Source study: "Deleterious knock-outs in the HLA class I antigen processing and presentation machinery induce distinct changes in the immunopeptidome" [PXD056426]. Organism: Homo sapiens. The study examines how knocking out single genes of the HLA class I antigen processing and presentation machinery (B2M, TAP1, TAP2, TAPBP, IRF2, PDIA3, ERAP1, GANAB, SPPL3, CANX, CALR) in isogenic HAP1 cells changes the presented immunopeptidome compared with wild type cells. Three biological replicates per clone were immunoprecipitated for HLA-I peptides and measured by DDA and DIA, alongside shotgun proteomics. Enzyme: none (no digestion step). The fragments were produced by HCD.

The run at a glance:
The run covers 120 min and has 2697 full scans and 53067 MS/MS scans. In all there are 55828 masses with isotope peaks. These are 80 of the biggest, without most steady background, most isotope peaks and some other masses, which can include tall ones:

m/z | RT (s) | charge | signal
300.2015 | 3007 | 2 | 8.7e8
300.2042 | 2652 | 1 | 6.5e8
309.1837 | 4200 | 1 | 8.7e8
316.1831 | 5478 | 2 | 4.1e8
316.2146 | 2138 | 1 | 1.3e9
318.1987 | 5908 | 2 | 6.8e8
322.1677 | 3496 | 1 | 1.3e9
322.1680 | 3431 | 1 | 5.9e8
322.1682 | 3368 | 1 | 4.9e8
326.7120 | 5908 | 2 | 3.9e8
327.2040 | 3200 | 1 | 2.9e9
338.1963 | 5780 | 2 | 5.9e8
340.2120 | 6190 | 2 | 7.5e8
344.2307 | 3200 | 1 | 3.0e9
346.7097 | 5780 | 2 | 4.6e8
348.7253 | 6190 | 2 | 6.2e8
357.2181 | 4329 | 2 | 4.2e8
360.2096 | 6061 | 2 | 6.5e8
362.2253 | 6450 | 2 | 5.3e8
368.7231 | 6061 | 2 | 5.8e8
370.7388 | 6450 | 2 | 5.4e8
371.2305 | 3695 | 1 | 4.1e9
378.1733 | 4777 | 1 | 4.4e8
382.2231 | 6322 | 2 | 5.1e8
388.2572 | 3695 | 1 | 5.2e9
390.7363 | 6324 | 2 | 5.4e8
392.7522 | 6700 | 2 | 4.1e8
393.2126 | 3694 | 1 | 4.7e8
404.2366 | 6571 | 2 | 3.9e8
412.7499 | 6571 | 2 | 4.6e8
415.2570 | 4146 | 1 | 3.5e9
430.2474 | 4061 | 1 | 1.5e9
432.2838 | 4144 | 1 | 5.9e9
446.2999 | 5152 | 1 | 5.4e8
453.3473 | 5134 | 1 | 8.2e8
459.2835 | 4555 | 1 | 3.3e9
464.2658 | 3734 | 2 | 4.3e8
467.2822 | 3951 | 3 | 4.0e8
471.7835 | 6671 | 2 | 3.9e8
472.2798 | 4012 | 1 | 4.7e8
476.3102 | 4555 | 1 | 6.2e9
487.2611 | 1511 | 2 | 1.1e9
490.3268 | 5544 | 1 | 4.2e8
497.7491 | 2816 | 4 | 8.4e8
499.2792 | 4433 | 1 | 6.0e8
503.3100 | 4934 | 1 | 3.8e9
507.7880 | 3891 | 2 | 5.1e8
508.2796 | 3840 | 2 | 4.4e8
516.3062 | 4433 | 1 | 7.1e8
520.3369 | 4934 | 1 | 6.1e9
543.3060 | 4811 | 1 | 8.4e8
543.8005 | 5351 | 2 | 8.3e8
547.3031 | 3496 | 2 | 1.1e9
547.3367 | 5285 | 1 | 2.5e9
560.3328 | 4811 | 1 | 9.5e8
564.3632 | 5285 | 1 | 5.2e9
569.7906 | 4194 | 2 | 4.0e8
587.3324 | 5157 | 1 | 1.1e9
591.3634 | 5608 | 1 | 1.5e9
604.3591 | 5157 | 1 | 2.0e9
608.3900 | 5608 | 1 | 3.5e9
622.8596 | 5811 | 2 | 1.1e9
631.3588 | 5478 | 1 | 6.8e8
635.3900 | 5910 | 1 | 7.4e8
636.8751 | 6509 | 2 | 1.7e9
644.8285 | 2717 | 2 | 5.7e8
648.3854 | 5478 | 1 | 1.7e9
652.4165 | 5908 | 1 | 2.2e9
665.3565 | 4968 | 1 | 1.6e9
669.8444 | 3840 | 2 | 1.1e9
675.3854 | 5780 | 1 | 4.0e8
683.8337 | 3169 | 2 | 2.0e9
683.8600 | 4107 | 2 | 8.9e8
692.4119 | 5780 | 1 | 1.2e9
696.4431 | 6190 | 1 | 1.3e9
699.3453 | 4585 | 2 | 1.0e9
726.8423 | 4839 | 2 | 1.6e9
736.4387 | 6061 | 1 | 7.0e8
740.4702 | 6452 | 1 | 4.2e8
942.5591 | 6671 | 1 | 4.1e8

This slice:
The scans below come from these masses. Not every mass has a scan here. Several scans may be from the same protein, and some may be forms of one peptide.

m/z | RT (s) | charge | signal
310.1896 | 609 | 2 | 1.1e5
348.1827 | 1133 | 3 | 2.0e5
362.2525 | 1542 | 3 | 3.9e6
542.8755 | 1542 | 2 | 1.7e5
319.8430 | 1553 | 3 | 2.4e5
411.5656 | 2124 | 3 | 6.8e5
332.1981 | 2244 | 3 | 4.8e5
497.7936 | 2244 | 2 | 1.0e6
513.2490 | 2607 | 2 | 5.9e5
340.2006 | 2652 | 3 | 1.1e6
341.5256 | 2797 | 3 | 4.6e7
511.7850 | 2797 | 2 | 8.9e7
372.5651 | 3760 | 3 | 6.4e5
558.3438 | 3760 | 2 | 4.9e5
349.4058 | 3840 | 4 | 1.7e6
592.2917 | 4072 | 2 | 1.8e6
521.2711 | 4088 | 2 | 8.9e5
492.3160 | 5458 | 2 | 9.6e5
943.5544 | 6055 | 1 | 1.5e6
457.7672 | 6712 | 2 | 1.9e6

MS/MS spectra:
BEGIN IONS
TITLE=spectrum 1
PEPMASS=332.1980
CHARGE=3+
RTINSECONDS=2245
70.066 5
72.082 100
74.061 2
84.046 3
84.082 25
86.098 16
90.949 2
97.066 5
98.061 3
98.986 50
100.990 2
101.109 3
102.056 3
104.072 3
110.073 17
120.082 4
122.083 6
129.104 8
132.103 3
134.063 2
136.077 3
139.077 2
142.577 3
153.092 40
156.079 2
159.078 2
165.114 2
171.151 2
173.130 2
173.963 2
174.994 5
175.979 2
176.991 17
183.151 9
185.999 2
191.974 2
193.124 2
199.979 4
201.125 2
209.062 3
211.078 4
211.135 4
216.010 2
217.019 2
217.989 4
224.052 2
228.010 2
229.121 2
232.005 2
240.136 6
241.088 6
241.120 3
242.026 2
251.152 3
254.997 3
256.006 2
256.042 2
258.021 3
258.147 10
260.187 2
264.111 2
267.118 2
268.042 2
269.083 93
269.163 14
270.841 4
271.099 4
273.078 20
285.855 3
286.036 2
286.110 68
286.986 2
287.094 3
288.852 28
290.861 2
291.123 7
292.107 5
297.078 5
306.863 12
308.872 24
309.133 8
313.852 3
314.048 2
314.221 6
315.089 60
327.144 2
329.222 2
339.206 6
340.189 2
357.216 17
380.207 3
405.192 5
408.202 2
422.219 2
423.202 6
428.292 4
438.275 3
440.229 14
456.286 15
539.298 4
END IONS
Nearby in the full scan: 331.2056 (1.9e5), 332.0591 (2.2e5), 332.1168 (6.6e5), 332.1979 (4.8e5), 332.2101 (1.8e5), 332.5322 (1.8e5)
Call: KEVVVGNHL - 99%
From: Cyclin-dependent kinase 10 (CDK10, Q15131)
Assigned peaks: imm. V (72.08); imm. E-18 (84.05); imm. K-17 (84.08); imm. L/I (86.10); a1 (101.11); imm. E (102.06); imm. H (110.07); y1 (132.10); b2-18 (240.14); b2-17 (241.12); y2-18 (251.15); b2 (258.15); y2 (269.16); internal GNH (309.13); a3 (329.22); b3-18 (339.21); b3-17 (340.19); b3 (357.22); internal VGNH (408.20); y4-18 (422.22); y4-17 (423.20); a4 (428.29); b4-18 (438.28); y4 (440.23); b4 (456.29); y5 (539.30)

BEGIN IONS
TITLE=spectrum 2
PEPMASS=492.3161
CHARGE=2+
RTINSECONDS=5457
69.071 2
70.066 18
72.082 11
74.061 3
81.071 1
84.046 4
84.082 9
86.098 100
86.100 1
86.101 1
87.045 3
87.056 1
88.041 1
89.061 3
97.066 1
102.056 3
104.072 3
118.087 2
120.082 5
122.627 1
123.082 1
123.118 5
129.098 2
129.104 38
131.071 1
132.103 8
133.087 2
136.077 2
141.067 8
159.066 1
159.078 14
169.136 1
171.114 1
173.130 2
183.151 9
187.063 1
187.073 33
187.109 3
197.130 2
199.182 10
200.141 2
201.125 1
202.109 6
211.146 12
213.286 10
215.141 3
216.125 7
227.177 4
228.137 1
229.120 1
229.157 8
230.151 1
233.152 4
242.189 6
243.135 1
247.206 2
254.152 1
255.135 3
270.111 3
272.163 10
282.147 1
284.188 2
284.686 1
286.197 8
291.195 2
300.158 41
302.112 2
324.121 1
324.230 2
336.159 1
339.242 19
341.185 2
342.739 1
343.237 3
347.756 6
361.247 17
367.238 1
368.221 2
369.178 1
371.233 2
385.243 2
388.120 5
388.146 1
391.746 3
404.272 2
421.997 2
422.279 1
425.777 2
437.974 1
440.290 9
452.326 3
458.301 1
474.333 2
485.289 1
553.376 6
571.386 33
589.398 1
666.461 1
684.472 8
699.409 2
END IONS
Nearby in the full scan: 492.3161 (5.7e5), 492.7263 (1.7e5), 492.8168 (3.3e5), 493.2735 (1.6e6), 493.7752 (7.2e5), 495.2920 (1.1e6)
Call: GEILPLKTL - 99%
From: Cadherin EGF LAG seven-pass G-type receptor 2 (CELSR2, Q9HCU4)
Assigned peaks: imm. P (70.07); imm. T (74.06); imm. E-18 (84.05); imm. K-17 (84.08); imm. L/I (86.10); imm. E (102.06); y1 (132.10); a2 (159.08); internal LP-28 (183.15); b2 (187.07); internal IL-28 (199.18); internal LP (211.15); y2-18 (215.14); internal IL (227.18); y4-17^2 (229.16); internal KT (230.15); y2 (233.15); internal LK (242.19); internal EI (243.14); a3 (272.16); b3-18 (282.15); y5^2 (286.20); b3 (300.16); internal ILP (324.23); internal PLK (339.24); y6^2 (342.74); y3-18 (343.24); y3 (361.25); b7-18^2 (367.24); internal PLKT (440.29); internal LPLK (452.33); y4 (474.33); y5-18 (553.38); y5 (571.39); y6-18 (666.46); y6 (684.47)

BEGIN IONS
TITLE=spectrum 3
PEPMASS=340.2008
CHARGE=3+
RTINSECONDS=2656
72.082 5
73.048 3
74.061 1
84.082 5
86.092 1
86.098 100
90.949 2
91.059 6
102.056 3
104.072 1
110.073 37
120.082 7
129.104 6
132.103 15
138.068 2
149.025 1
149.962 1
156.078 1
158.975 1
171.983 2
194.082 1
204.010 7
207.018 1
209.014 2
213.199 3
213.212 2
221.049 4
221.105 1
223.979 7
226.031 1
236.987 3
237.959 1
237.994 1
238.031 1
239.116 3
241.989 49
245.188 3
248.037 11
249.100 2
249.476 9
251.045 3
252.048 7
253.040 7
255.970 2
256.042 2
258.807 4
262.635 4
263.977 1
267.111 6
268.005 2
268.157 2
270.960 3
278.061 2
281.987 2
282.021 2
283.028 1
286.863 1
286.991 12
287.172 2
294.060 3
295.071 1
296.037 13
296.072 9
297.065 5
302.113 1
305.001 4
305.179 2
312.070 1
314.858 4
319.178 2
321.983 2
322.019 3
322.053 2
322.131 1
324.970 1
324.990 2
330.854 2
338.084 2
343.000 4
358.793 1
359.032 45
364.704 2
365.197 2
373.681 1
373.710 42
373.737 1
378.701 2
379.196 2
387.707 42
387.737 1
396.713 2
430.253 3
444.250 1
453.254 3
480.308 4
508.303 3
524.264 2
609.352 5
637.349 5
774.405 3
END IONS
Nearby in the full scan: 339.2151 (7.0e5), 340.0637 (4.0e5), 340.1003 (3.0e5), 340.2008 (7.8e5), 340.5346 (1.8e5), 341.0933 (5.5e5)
Call: HETRIHIL - 95%
From: Nuclear pore complex protein Nup205 (NUP205, Q92621)
Assigned peaks: imm. T (74.06); imm. L/I (86.10); imm. E (102.06); imm. H (110.07); y1 (132.10); a2 (239.12); y2 (245.19); b2-18 (249.10); b4^2 (262.64); b2 (267.11); b5^2 (319.18); b6-18^2 (378.70); b6-17^2 (379.20); b6^2 (387.71); b7^2 (444.25); internal TRIH (508.30); b4 (524.26); a5 (609.35); b5 (637.35); b6 (774.41)

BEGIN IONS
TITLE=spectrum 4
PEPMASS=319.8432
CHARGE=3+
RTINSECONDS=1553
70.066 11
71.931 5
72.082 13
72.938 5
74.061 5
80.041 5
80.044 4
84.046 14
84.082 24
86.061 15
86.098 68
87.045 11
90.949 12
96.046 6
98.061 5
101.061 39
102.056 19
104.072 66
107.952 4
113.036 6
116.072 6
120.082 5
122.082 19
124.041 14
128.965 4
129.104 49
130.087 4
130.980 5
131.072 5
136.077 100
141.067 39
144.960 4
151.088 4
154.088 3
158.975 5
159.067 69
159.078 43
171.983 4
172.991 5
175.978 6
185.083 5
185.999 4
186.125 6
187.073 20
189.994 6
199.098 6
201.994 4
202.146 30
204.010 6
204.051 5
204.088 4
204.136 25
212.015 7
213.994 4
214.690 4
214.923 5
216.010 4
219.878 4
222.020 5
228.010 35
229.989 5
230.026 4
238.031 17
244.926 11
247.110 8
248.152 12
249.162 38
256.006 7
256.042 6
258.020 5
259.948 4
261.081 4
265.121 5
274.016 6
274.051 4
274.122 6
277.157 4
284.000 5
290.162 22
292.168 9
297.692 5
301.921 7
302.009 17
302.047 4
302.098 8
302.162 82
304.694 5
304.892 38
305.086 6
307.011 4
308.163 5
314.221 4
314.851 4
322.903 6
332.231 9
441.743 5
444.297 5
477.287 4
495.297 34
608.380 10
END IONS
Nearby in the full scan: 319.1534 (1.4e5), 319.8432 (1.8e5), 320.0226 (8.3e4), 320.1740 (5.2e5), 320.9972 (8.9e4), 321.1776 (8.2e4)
Call: GEYIYKGK - 99%
From: Splicing factor YJU2 (YJU2, Q9BW85)
Assigned peaks: y1^2 (74.06); imm. E-18 (84.05); imm. K-17 (84.08); imm. L/I (86.10); imm. E (102.06); y1-18 (129.10); y1-17 (130.09); imm. Y (136.08); a2 (159.08); y2-18 (186.13); b2 (187.07); y2 (204.14); y4^2 (248.15); y5^2 (304.69); y3-18 (314.22); y3 (332.23); y7-18^2 (441.74); y4-18 (477.29); y4 (495.30); y5 (608.38)

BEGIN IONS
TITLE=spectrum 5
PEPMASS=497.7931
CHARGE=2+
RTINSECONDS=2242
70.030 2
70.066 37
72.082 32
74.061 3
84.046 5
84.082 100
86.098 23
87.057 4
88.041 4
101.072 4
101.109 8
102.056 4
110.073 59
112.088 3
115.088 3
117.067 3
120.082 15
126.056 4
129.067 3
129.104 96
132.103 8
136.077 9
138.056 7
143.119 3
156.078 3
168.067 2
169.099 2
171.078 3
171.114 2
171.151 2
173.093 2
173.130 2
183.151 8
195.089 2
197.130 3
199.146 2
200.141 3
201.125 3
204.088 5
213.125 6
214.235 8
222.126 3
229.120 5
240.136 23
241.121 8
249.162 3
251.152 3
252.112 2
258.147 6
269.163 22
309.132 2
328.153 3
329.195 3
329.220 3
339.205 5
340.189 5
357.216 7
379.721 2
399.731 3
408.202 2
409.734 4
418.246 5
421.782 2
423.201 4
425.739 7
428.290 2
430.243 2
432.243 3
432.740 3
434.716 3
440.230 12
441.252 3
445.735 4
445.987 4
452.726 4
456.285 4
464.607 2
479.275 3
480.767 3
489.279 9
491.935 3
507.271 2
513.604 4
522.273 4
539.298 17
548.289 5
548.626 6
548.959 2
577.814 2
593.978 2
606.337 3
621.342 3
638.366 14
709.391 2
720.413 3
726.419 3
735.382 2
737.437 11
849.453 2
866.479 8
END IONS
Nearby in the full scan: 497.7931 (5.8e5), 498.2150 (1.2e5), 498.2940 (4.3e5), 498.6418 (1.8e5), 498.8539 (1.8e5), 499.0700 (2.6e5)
The same neutral mass as scan 1, in a different charge state and at about the same time. The peaks in common include that scan's b2, b3, b4, y1, y2, y4 and y5.
Call: KEVVVGNHL - 99%
From: Cyclin-dependent kinase 10 (CDK10, Q15131)
Assigned peaks: imm. V (72.08); imm. E-18 (84.05); imm. K-17 (84.08); imm. L/I (86.10); imm. N (87.06); a1 (101.11); imm. E (102.06); imm. H (110.07); y1 (132.10); b2-18 (240.14); b2-17 (241.12); y2-18 (251.15); b2 (258.15); y2 (269.16); internal GNH (309.13); a3 (329.22); b3-18 (339.21); b3-17 (340.19); b3 (357.22); internal VGNH (408.20); y4-17 (423.20); a4 (428.29); b8^2 (432.24); b8^2 M+1 (432.74); y4 (440.23); b4 (456.29); prec-17^2 (489.28); y5-17 (522.27); y5 (539.30); y6-17 (621.34); y6 (638.37); b7-17 (709.39); y7-17 (720.41); b7 (726.42); y7 (737.44); y8-17 (849.45); y8 (866.48)

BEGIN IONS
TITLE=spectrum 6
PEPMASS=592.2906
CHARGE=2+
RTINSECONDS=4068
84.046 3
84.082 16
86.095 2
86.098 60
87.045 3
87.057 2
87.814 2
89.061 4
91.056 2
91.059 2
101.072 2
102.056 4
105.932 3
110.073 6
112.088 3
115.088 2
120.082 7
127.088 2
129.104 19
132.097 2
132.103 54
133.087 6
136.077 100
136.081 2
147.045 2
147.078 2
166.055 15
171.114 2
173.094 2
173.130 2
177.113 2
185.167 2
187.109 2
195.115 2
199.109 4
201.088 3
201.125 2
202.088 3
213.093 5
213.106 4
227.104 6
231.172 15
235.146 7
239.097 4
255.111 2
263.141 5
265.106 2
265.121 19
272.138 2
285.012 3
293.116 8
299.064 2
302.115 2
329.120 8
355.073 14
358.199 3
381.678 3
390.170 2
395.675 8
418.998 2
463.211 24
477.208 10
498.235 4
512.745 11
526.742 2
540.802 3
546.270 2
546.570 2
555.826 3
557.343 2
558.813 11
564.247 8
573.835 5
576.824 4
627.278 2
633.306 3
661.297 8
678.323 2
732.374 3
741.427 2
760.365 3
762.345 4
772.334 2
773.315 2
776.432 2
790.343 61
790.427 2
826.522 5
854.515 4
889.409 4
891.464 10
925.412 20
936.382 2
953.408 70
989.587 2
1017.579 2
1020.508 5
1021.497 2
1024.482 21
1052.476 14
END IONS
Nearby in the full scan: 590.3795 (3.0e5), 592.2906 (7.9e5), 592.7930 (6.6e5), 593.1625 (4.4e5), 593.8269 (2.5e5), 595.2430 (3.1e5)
Call: YEDRPEYVL - 99%
From: Cadherin EGF LAG seven-pass G-type receptor 2 (CELSR2, Q9HCU4)
Assigned peaks: imm. E-18 (84.05); imm. L/I (86.10); imm. E (102.06); imm. R-17 (112.09); y1 (132.10); imm. Y (136.08); internal PE-28 (199.11); internal PE (227.10); y2 (231.17); internal YV-28 (235.15); internal YV (263.14); a2 (265.12); internal DR (272.14); b2 (293.12); internal PEY (390.17); b6^2 (395.68); b7^2 (477.21); internal EDRP (498.24); b8^2 (526.74); internal RPEY (546.27); b4 (564.25); a5 (633.31); b5 (661.30); a6 (762.35); b6-18 (772.33); b6-17 (773.32); y6 (776.43); b6 (790.34); y7 (891.46); a7 (925.41); b7-17 (936.38); b7 (953.41); y8 (1020.51); y8 M+1 (1021.50); a8 (1024.48); b8 (1052.48)

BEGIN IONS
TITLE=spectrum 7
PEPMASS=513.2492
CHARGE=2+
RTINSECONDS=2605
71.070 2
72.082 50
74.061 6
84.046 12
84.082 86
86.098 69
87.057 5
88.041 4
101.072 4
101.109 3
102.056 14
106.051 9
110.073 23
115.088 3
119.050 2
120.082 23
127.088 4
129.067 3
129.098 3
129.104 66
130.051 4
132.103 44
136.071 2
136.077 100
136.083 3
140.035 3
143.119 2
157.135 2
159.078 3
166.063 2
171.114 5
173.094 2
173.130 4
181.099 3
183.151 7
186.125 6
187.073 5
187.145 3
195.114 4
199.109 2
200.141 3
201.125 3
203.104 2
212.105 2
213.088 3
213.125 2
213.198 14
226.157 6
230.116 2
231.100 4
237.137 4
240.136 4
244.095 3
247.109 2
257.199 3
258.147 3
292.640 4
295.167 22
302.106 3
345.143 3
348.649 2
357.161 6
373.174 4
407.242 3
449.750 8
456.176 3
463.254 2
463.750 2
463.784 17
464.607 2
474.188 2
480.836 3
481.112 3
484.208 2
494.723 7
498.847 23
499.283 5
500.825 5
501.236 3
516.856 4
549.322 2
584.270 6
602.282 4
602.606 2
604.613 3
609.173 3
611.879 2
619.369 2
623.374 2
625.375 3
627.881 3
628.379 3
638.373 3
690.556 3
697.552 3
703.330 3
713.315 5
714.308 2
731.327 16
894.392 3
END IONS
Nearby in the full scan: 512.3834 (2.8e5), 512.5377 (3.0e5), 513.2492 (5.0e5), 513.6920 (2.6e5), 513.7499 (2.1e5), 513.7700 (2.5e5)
Call: KEDQTEYL - 99%
From: Heat shock protein HSP 90-beta (HSP90AB1, P08238) (or a close relative)
Assigned peaks: imm. T (74.06); imm. E-18 (84.05); imm. K-17 (84.08); imm. L/I (86.10); imm. D (88.04); imm. Q (101.07); a1 (101.11); imm. E (102.06); y1 (132.10); imm. Y (136.08); b2-18 (240.14); b2 (258.15); b5-18^2 (292.64); y2 (295.17); internal DQT (345.14); b6-18^2 (357.16); b3 (373.17); internal EDQT (474.19); b4-17 (484.21); b4 (501.24); b5-18 (584.27); b5 (602.28); a6 (703.33); b6-18 (713.32); b6-18 M+1 (714.31); b6 (731.33); b7 (894.39)

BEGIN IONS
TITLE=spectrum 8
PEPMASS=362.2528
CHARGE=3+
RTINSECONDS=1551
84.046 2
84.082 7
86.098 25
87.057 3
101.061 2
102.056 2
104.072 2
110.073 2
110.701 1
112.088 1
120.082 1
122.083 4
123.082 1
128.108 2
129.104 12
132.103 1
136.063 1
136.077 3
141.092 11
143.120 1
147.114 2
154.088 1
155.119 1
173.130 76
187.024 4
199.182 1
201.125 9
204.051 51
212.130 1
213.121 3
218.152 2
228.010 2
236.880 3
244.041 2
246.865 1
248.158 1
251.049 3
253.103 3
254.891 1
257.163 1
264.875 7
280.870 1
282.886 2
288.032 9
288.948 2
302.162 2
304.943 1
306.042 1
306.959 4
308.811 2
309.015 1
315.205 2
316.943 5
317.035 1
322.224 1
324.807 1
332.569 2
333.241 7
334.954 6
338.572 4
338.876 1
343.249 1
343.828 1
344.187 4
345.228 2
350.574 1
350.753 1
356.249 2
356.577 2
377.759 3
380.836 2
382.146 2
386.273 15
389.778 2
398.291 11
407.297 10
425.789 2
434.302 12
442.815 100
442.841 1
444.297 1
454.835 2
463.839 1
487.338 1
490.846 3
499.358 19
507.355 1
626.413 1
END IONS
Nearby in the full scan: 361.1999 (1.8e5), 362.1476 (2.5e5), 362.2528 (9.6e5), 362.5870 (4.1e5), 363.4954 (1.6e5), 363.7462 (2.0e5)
Call: SLLKRLRKA - 90%; or SLLRRKLAK - 10%
Another sequence also explains some of the peaks.
From: Small ribosomal subunit protein uS19 (RPS15, P62841)
Assigned peaks (top candidate): imm. K-17 (84.08); imm. L/I (86.10); imm. R-17 (112.09); a2 (173.13); b2 (201.13); y2 (218.15); y5^2 (322.22); y8^3 (333.24); b6^2 (356.25); prec-17^3 (356.58); y6-17^2 (377.76); y6^2 (386.27); internal LKR (398.29); b7-17^2 (425.79); b7^2 (434.30); y7^2 (442.82); y4 (487.34); y8-17^2 (490.85); y8^2 (499.36); y5-17 (626.41)

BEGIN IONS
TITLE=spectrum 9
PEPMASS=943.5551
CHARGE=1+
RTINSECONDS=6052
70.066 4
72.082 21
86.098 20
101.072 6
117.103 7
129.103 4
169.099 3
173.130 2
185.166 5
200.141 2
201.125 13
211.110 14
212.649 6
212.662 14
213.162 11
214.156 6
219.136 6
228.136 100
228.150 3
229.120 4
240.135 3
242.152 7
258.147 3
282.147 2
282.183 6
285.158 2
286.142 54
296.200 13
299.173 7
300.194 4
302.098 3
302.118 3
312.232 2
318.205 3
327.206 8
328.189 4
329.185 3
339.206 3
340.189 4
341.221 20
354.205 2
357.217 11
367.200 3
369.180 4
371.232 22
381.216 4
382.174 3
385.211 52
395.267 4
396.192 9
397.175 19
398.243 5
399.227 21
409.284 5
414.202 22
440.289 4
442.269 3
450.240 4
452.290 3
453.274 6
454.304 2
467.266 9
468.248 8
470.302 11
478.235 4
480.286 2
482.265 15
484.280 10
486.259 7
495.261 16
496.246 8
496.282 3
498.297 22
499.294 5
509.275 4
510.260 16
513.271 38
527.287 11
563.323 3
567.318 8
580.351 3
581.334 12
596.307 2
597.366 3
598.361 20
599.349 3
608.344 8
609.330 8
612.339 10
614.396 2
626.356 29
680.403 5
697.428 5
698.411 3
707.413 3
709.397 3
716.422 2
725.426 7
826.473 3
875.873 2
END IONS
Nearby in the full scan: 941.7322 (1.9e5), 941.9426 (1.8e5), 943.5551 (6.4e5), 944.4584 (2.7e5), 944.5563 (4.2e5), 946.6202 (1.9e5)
Call: VQIGDIVTV - 99%
From: Small ribosomal subunit protein uS17 (RPS11, P62280)
Assigned peaks: imm. V (72.08); imm. L/I (86.10); imm. Q (101.07); a2 (200.14); y2-18 (201.13); y2 (219.14); b2 (228.14); internal IGD (286.14); internal QIG (299.17); y3-18 (300.19); y3 (318.21); internal DIV (328.19); b3 (341.22); b4-17 (381.22); internal GDIV (385.21); b4 (398.24); internal IGDI (399.23); internal QIGD (414.20); b5-18 (495.26); b5-17 (496.25); b5 (513.27); a6 (598.36); b6-18 (608.34); b6-17 (609.33); b6 (626.36); a7 (697.43); y7-18 (698.41); b7-18 (707.41); y7 (716.42); b7 (725.43); b8 (826.47)

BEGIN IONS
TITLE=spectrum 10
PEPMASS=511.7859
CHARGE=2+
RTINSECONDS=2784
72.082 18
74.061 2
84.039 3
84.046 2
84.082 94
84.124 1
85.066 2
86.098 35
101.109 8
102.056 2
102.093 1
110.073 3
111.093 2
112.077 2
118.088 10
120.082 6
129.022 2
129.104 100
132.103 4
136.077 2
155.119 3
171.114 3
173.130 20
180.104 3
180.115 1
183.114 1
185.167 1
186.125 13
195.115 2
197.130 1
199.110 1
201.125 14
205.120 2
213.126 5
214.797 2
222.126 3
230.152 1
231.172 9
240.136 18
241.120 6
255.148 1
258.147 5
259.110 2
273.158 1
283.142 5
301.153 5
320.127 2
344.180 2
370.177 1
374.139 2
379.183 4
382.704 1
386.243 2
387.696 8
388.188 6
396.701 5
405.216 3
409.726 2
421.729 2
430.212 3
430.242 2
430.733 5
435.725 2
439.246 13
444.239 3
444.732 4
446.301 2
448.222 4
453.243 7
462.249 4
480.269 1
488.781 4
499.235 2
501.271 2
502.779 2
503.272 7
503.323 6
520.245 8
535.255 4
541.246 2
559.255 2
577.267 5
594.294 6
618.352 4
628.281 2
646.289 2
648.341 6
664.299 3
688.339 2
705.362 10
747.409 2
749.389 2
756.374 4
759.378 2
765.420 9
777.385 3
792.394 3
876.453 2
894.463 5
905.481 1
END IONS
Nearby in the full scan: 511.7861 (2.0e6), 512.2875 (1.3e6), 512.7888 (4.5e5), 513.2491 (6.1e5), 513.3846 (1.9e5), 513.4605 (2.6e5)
Call: KEFDGKSLV - 99%
From: Heat shock protein HSP 90-beta (HSP90AB1, P08238) (or a close relative)
Assigned peaks: imm. V (72.08); imm. E-18 (84.05); imm. K-17 (84.08); imm. L/I (86.10); a1 (101.11); imm. E (102.06); y1 (118.09); imm. F (120.08); a2 (230.15); y2 (231.17); b2-18 (240.14); b2-17 (241.12); internal GKS-18 (255.15); b2 (258.15); internal GKS (273.16); internal DGK (301.15); internal FDG (320.13); b6-18^2 (344.18); internal GKSL (386.24); b7-18^2 (387.70); b3-17 (388.19); b7^2 (396.70); b3 (405.22); b8-18^2 (444.24); b8-17^2 (444.73); y4 (446.30); internal FDGK (448.22); b8^2 (453.24); prec-18^2 (502.78); prec-17^2 (503.27); y5 (503.32); b4 (520.25); b5-18 (559.26); b5 (577.27); y6 (618.35); b6-17 (688.34); b6 (705.36); y7-18 (747.41); y7 (765.42); b7 (792.39); y8-18 (876.45); y8 (894.46); b8 (905.48)

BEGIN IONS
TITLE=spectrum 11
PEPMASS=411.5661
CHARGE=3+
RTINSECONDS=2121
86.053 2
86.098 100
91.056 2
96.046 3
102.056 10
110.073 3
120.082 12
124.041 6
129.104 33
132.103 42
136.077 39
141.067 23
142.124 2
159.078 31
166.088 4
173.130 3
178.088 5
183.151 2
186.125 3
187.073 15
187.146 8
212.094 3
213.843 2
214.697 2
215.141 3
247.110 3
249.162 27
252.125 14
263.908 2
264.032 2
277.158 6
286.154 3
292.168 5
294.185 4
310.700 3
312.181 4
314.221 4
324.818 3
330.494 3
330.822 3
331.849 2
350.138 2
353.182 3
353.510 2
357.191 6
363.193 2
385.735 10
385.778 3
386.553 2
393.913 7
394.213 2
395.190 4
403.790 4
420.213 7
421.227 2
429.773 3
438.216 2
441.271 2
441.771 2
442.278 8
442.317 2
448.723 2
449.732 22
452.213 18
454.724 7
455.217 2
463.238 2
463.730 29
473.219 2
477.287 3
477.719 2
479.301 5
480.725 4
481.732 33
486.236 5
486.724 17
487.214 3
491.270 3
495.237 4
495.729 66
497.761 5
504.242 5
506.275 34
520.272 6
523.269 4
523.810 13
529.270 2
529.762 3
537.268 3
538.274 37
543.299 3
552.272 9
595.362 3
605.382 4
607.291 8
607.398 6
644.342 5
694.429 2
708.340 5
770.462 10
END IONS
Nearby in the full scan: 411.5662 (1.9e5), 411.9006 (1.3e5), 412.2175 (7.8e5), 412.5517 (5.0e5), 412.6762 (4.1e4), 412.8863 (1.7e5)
Against scan 4, this peptide measures about 275.17 Da heavier. The peaks in common include scan 4's b2. Shifted by that mass, divided by the ion's charge: that scan's y2 to 479.30 (y4 here), y3 to 607.40 (y5 here), y4 to 770.46 (y6 here), y4^2 to 385.74 (y6^2 here), y5^2 to 442.28 (y7^2 here).
Call: GEYIYKGKKF - 99%
From: Splicing factor YJU2 (YJU2, Q9BW85)
Assigned peaks: imm. L/I (86.10); imm. E (102.06); imm. F (120.08); imm. Y (136.08); a2 (159.08); y1 (166.09); b2 (187.07); y2-17 (277.16); y2 (294.19); internal KGK (314.22); b3 (350.14); y6^2 (385.74); y7^2 (442.28); internal KGKK (442.32); internal YKGK (477.29); y4 (479.30); y8^2 (523.81); y5 (607.40); y6 (770.46)

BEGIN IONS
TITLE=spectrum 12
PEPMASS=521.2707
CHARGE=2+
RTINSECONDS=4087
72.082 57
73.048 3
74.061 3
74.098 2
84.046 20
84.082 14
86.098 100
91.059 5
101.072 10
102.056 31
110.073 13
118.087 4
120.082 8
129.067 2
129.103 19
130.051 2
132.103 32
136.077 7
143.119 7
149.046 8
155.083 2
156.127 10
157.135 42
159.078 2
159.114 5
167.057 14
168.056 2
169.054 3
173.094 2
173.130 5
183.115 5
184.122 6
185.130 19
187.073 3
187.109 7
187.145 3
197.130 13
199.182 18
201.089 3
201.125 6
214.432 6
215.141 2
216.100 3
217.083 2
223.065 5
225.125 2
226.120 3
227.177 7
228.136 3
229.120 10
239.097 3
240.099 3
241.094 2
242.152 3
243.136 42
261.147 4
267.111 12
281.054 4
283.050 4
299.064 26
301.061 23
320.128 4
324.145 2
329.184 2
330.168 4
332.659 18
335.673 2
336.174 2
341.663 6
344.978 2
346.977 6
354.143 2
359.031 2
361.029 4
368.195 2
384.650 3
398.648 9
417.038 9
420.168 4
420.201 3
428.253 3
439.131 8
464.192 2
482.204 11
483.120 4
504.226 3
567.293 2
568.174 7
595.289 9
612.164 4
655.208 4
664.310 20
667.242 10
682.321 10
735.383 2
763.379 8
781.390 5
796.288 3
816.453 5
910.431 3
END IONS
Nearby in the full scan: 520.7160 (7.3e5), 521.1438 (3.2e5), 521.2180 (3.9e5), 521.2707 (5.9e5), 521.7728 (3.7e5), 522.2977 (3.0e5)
Call: HESQLSVEL - 99%
From: DNA cross-link repair 1A protein (DCLRE1A, Q6PJP8)
Assigned peaks: imm. V (72.08); imm. E-18 (84.05); imm. L/I (86.10); imm. Q (101.07); imm. E (102.06); imm. H (110.07); y1 (132.10); y2-18 (243.14); y2 (261.15); b2 (267.11); internal SQL (329.18); b6-18^2 (332.66); b6^2 (341.66); b3 (354.14); internal QLSV (428.25); b4-18 (464.19); b4 (482.20); a5 (567.29); b5 (595.29); b6-18 (664.31); b6 (682.32); b7-18 (763.38); b7 (781.39); b8 (910.43)

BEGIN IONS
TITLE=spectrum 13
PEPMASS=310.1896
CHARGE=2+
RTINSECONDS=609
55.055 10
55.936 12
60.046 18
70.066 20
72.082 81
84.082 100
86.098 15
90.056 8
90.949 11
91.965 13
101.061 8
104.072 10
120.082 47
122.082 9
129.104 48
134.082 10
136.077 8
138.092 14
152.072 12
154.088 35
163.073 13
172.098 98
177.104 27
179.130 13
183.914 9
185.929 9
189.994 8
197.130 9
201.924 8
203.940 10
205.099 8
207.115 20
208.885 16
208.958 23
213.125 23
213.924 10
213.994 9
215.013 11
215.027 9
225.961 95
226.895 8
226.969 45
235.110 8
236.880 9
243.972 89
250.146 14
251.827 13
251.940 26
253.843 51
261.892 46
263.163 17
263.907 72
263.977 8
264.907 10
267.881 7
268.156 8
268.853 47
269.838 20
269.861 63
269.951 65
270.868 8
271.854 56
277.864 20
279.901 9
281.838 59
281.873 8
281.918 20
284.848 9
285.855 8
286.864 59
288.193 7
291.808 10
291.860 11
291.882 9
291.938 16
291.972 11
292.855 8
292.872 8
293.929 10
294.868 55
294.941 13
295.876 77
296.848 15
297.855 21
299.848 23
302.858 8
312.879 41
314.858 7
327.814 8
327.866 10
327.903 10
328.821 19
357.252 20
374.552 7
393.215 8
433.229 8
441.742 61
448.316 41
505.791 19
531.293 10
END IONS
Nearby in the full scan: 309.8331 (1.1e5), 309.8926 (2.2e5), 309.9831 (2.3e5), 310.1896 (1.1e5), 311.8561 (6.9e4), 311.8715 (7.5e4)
Call: no reliable match

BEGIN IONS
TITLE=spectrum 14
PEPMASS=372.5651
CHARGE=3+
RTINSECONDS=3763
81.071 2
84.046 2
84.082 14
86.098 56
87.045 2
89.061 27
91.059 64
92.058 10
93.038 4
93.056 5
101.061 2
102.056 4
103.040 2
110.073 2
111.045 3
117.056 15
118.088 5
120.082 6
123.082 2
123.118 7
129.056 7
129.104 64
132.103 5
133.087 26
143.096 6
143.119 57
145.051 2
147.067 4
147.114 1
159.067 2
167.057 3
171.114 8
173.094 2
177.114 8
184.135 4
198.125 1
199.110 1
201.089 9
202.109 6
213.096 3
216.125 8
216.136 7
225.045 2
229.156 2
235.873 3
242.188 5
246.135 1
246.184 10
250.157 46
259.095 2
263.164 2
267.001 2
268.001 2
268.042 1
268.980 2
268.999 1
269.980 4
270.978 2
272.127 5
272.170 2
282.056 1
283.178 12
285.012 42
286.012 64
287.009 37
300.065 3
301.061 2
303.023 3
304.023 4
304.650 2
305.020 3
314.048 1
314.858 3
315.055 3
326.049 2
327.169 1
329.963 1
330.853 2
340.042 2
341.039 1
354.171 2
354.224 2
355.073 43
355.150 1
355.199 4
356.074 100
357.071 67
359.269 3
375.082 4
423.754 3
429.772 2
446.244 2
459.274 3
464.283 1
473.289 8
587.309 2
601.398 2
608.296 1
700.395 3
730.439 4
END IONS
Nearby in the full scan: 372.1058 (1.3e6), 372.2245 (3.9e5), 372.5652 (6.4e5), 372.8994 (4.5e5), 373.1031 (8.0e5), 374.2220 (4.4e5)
Call: GLSKEELLKV - 99%
From: Amino acid transporter heavy chain SLC3A2 (SLC3A2, P08195)
Assigned peaks: imm. E-18 (84.05); imm. K-17 (84.08); imm. L/I (86.10); imm. E (102.06); y1 (118.09); a2 (143.12); b2 (171.11); y2-17 (229.16); y2 (246.18); y3 (359.27); y7^2 (429.77); y8-18^2 (464.28); y8^2 (473.29); y5 (601.40); y6 (730.44)

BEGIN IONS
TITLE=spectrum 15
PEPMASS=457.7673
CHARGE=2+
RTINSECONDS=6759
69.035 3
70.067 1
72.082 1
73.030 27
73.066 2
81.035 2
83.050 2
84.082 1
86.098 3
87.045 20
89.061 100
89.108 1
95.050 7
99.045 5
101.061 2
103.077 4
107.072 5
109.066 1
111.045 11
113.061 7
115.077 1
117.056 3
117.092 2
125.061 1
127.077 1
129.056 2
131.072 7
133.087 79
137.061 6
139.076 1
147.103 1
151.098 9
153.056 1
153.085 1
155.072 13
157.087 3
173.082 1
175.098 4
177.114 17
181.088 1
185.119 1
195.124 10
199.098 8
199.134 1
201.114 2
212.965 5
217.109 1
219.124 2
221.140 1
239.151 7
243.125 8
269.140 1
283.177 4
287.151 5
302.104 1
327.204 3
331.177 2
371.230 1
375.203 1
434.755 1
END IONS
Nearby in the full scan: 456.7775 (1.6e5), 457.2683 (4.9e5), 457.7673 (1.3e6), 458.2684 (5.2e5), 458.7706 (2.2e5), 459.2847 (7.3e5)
Call: not identified

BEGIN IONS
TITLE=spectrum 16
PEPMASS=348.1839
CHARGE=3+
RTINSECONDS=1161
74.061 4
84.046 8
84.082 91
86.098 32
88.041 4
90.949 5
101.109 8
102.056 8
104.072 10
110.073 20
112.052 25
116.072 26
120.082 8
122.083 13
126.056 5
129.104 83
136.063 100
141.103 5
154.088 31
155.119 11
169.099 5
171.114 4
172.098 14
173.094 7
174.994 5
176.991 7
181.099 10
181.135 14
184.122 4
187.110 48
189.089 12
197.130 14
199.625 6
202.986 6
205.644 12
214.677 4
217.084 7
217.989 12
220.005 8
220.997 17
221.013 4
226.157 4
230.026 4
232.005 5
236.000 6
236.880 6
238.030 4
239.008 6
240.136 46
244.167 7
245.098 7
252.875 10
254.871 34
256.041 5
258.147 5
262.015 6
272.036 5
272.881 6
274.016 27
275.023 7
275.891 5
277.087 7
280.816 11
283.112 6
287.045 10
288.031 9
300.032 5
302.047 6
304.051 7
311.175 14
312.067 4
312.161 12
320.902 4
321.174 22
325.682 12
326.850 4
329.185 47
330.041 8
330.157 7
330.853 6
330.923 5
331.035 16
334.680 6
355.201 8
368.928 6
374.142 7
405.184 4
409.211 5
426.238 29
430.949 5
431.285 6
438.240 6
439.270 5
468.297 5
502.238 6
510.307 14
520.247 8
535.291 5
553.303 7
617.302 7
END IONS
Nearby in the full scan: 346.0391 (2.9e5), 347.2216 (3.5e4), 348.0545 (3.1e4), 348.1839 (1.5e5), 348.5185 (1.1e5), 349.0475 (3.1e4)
Call: KEAPPM[Oxidation]EKP - 99%
From: Small ribosomal subunit protein uS19 (RPS15, P62841)
Assigned peaks: imm. E-18 (84.05); imm. K-17 (84.08); a1 (101.11); imm. E (102.06); y1 (116.07); y3^2 (187.11); y2-18 (226.16); b2-18 (240.14); y2 (244.17); b2 (258.15); b3-18 (311.18); b3-17 (312.16); prec-64^3 (326.85); b3 (329.19); y3-18 (355.20); internal PM[Oxidation]E (374.14); internal M[Oxidation]EK (405.18); b4-17 (409.21); b4 (426.24); y4-18 (502.24); y4 (520.25); y5-64 (553.30); y5 (617.30)

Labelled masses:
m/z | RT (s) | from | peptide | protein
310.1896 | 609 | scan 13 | unknown | -
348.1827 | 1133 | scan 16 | KEAPPM[Oxidation]EKP | RPS15
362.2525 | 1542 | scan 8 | SLLKRLRKA | RPS15
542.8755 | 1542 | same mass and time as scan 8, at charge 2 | SLLKRLRKA | RPS15
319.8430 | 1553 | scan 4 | GEYIYKGK | YJU2
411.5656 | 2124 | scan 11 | GEYIYKGKKF | YJU2
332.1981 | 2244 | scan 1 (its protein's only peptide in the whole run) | KEVVVGNHL | CDK10 (rests on one peptide)
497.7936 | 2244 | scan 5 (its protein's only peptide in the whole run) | KEVVVGNHL | CDK10 (rests on one peptide)
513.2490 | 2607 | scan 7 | KEDQTEYL | HSP90AB1 (or a close relative)
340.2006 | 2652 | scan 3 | HETRIHIL | NUP205
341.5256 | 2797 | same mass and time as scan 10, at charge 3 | KEFDGKSLV | HSP90AB1 (or a close relative)
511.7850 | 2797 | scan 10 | KEFDGKSLV | HSP90AB1 (or a close relative)
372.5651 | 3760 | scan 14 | GLSKEELLKV | SLC3A2
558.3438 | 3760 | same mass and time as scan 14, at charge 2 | GLSKEELLKV | SLC3A2
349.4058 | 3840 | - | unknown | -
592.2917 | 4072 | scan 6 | YEDRPEYVL | CELSR2
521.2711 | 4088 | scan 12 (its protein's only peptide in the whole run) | HESQLSVEL | DCLRE1A (rests on one peptide)
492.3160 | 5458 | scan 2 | GEILPLKTL | CELSR2
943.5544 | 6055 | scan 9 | VQIGDIVTV | RPS11
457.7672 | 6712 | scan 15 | unknown | -

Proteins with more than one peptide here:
- Scans 2 and 6: 2 peptides of Cadherin EGF LAG seven-pass G-type receptor 2 (CELSR2, Q9HCU4). These scans cover residues 986-994 and 2371-2379 of its 2923 residues.
- Scans 4 and 11: 2 peptides of Splicing factor YJU2 (YJU2, Q9BW85). These scans cover residues 47-56 of its 323 residues.
- Scans 7 and 10: 2 peptides of Heat shock protein HSP 90-beta (HSP90AB1, P08238). These scans cover residues 186-193 and 526-534 of its 724 residues. Each could also come from a close relative.
- Scans 8 and 16: 2 peptides of Small ribosomal subunit protein uS19 (RPS15, P62841). These scans cover residues 55-63 and 65-73 of its 145 residues.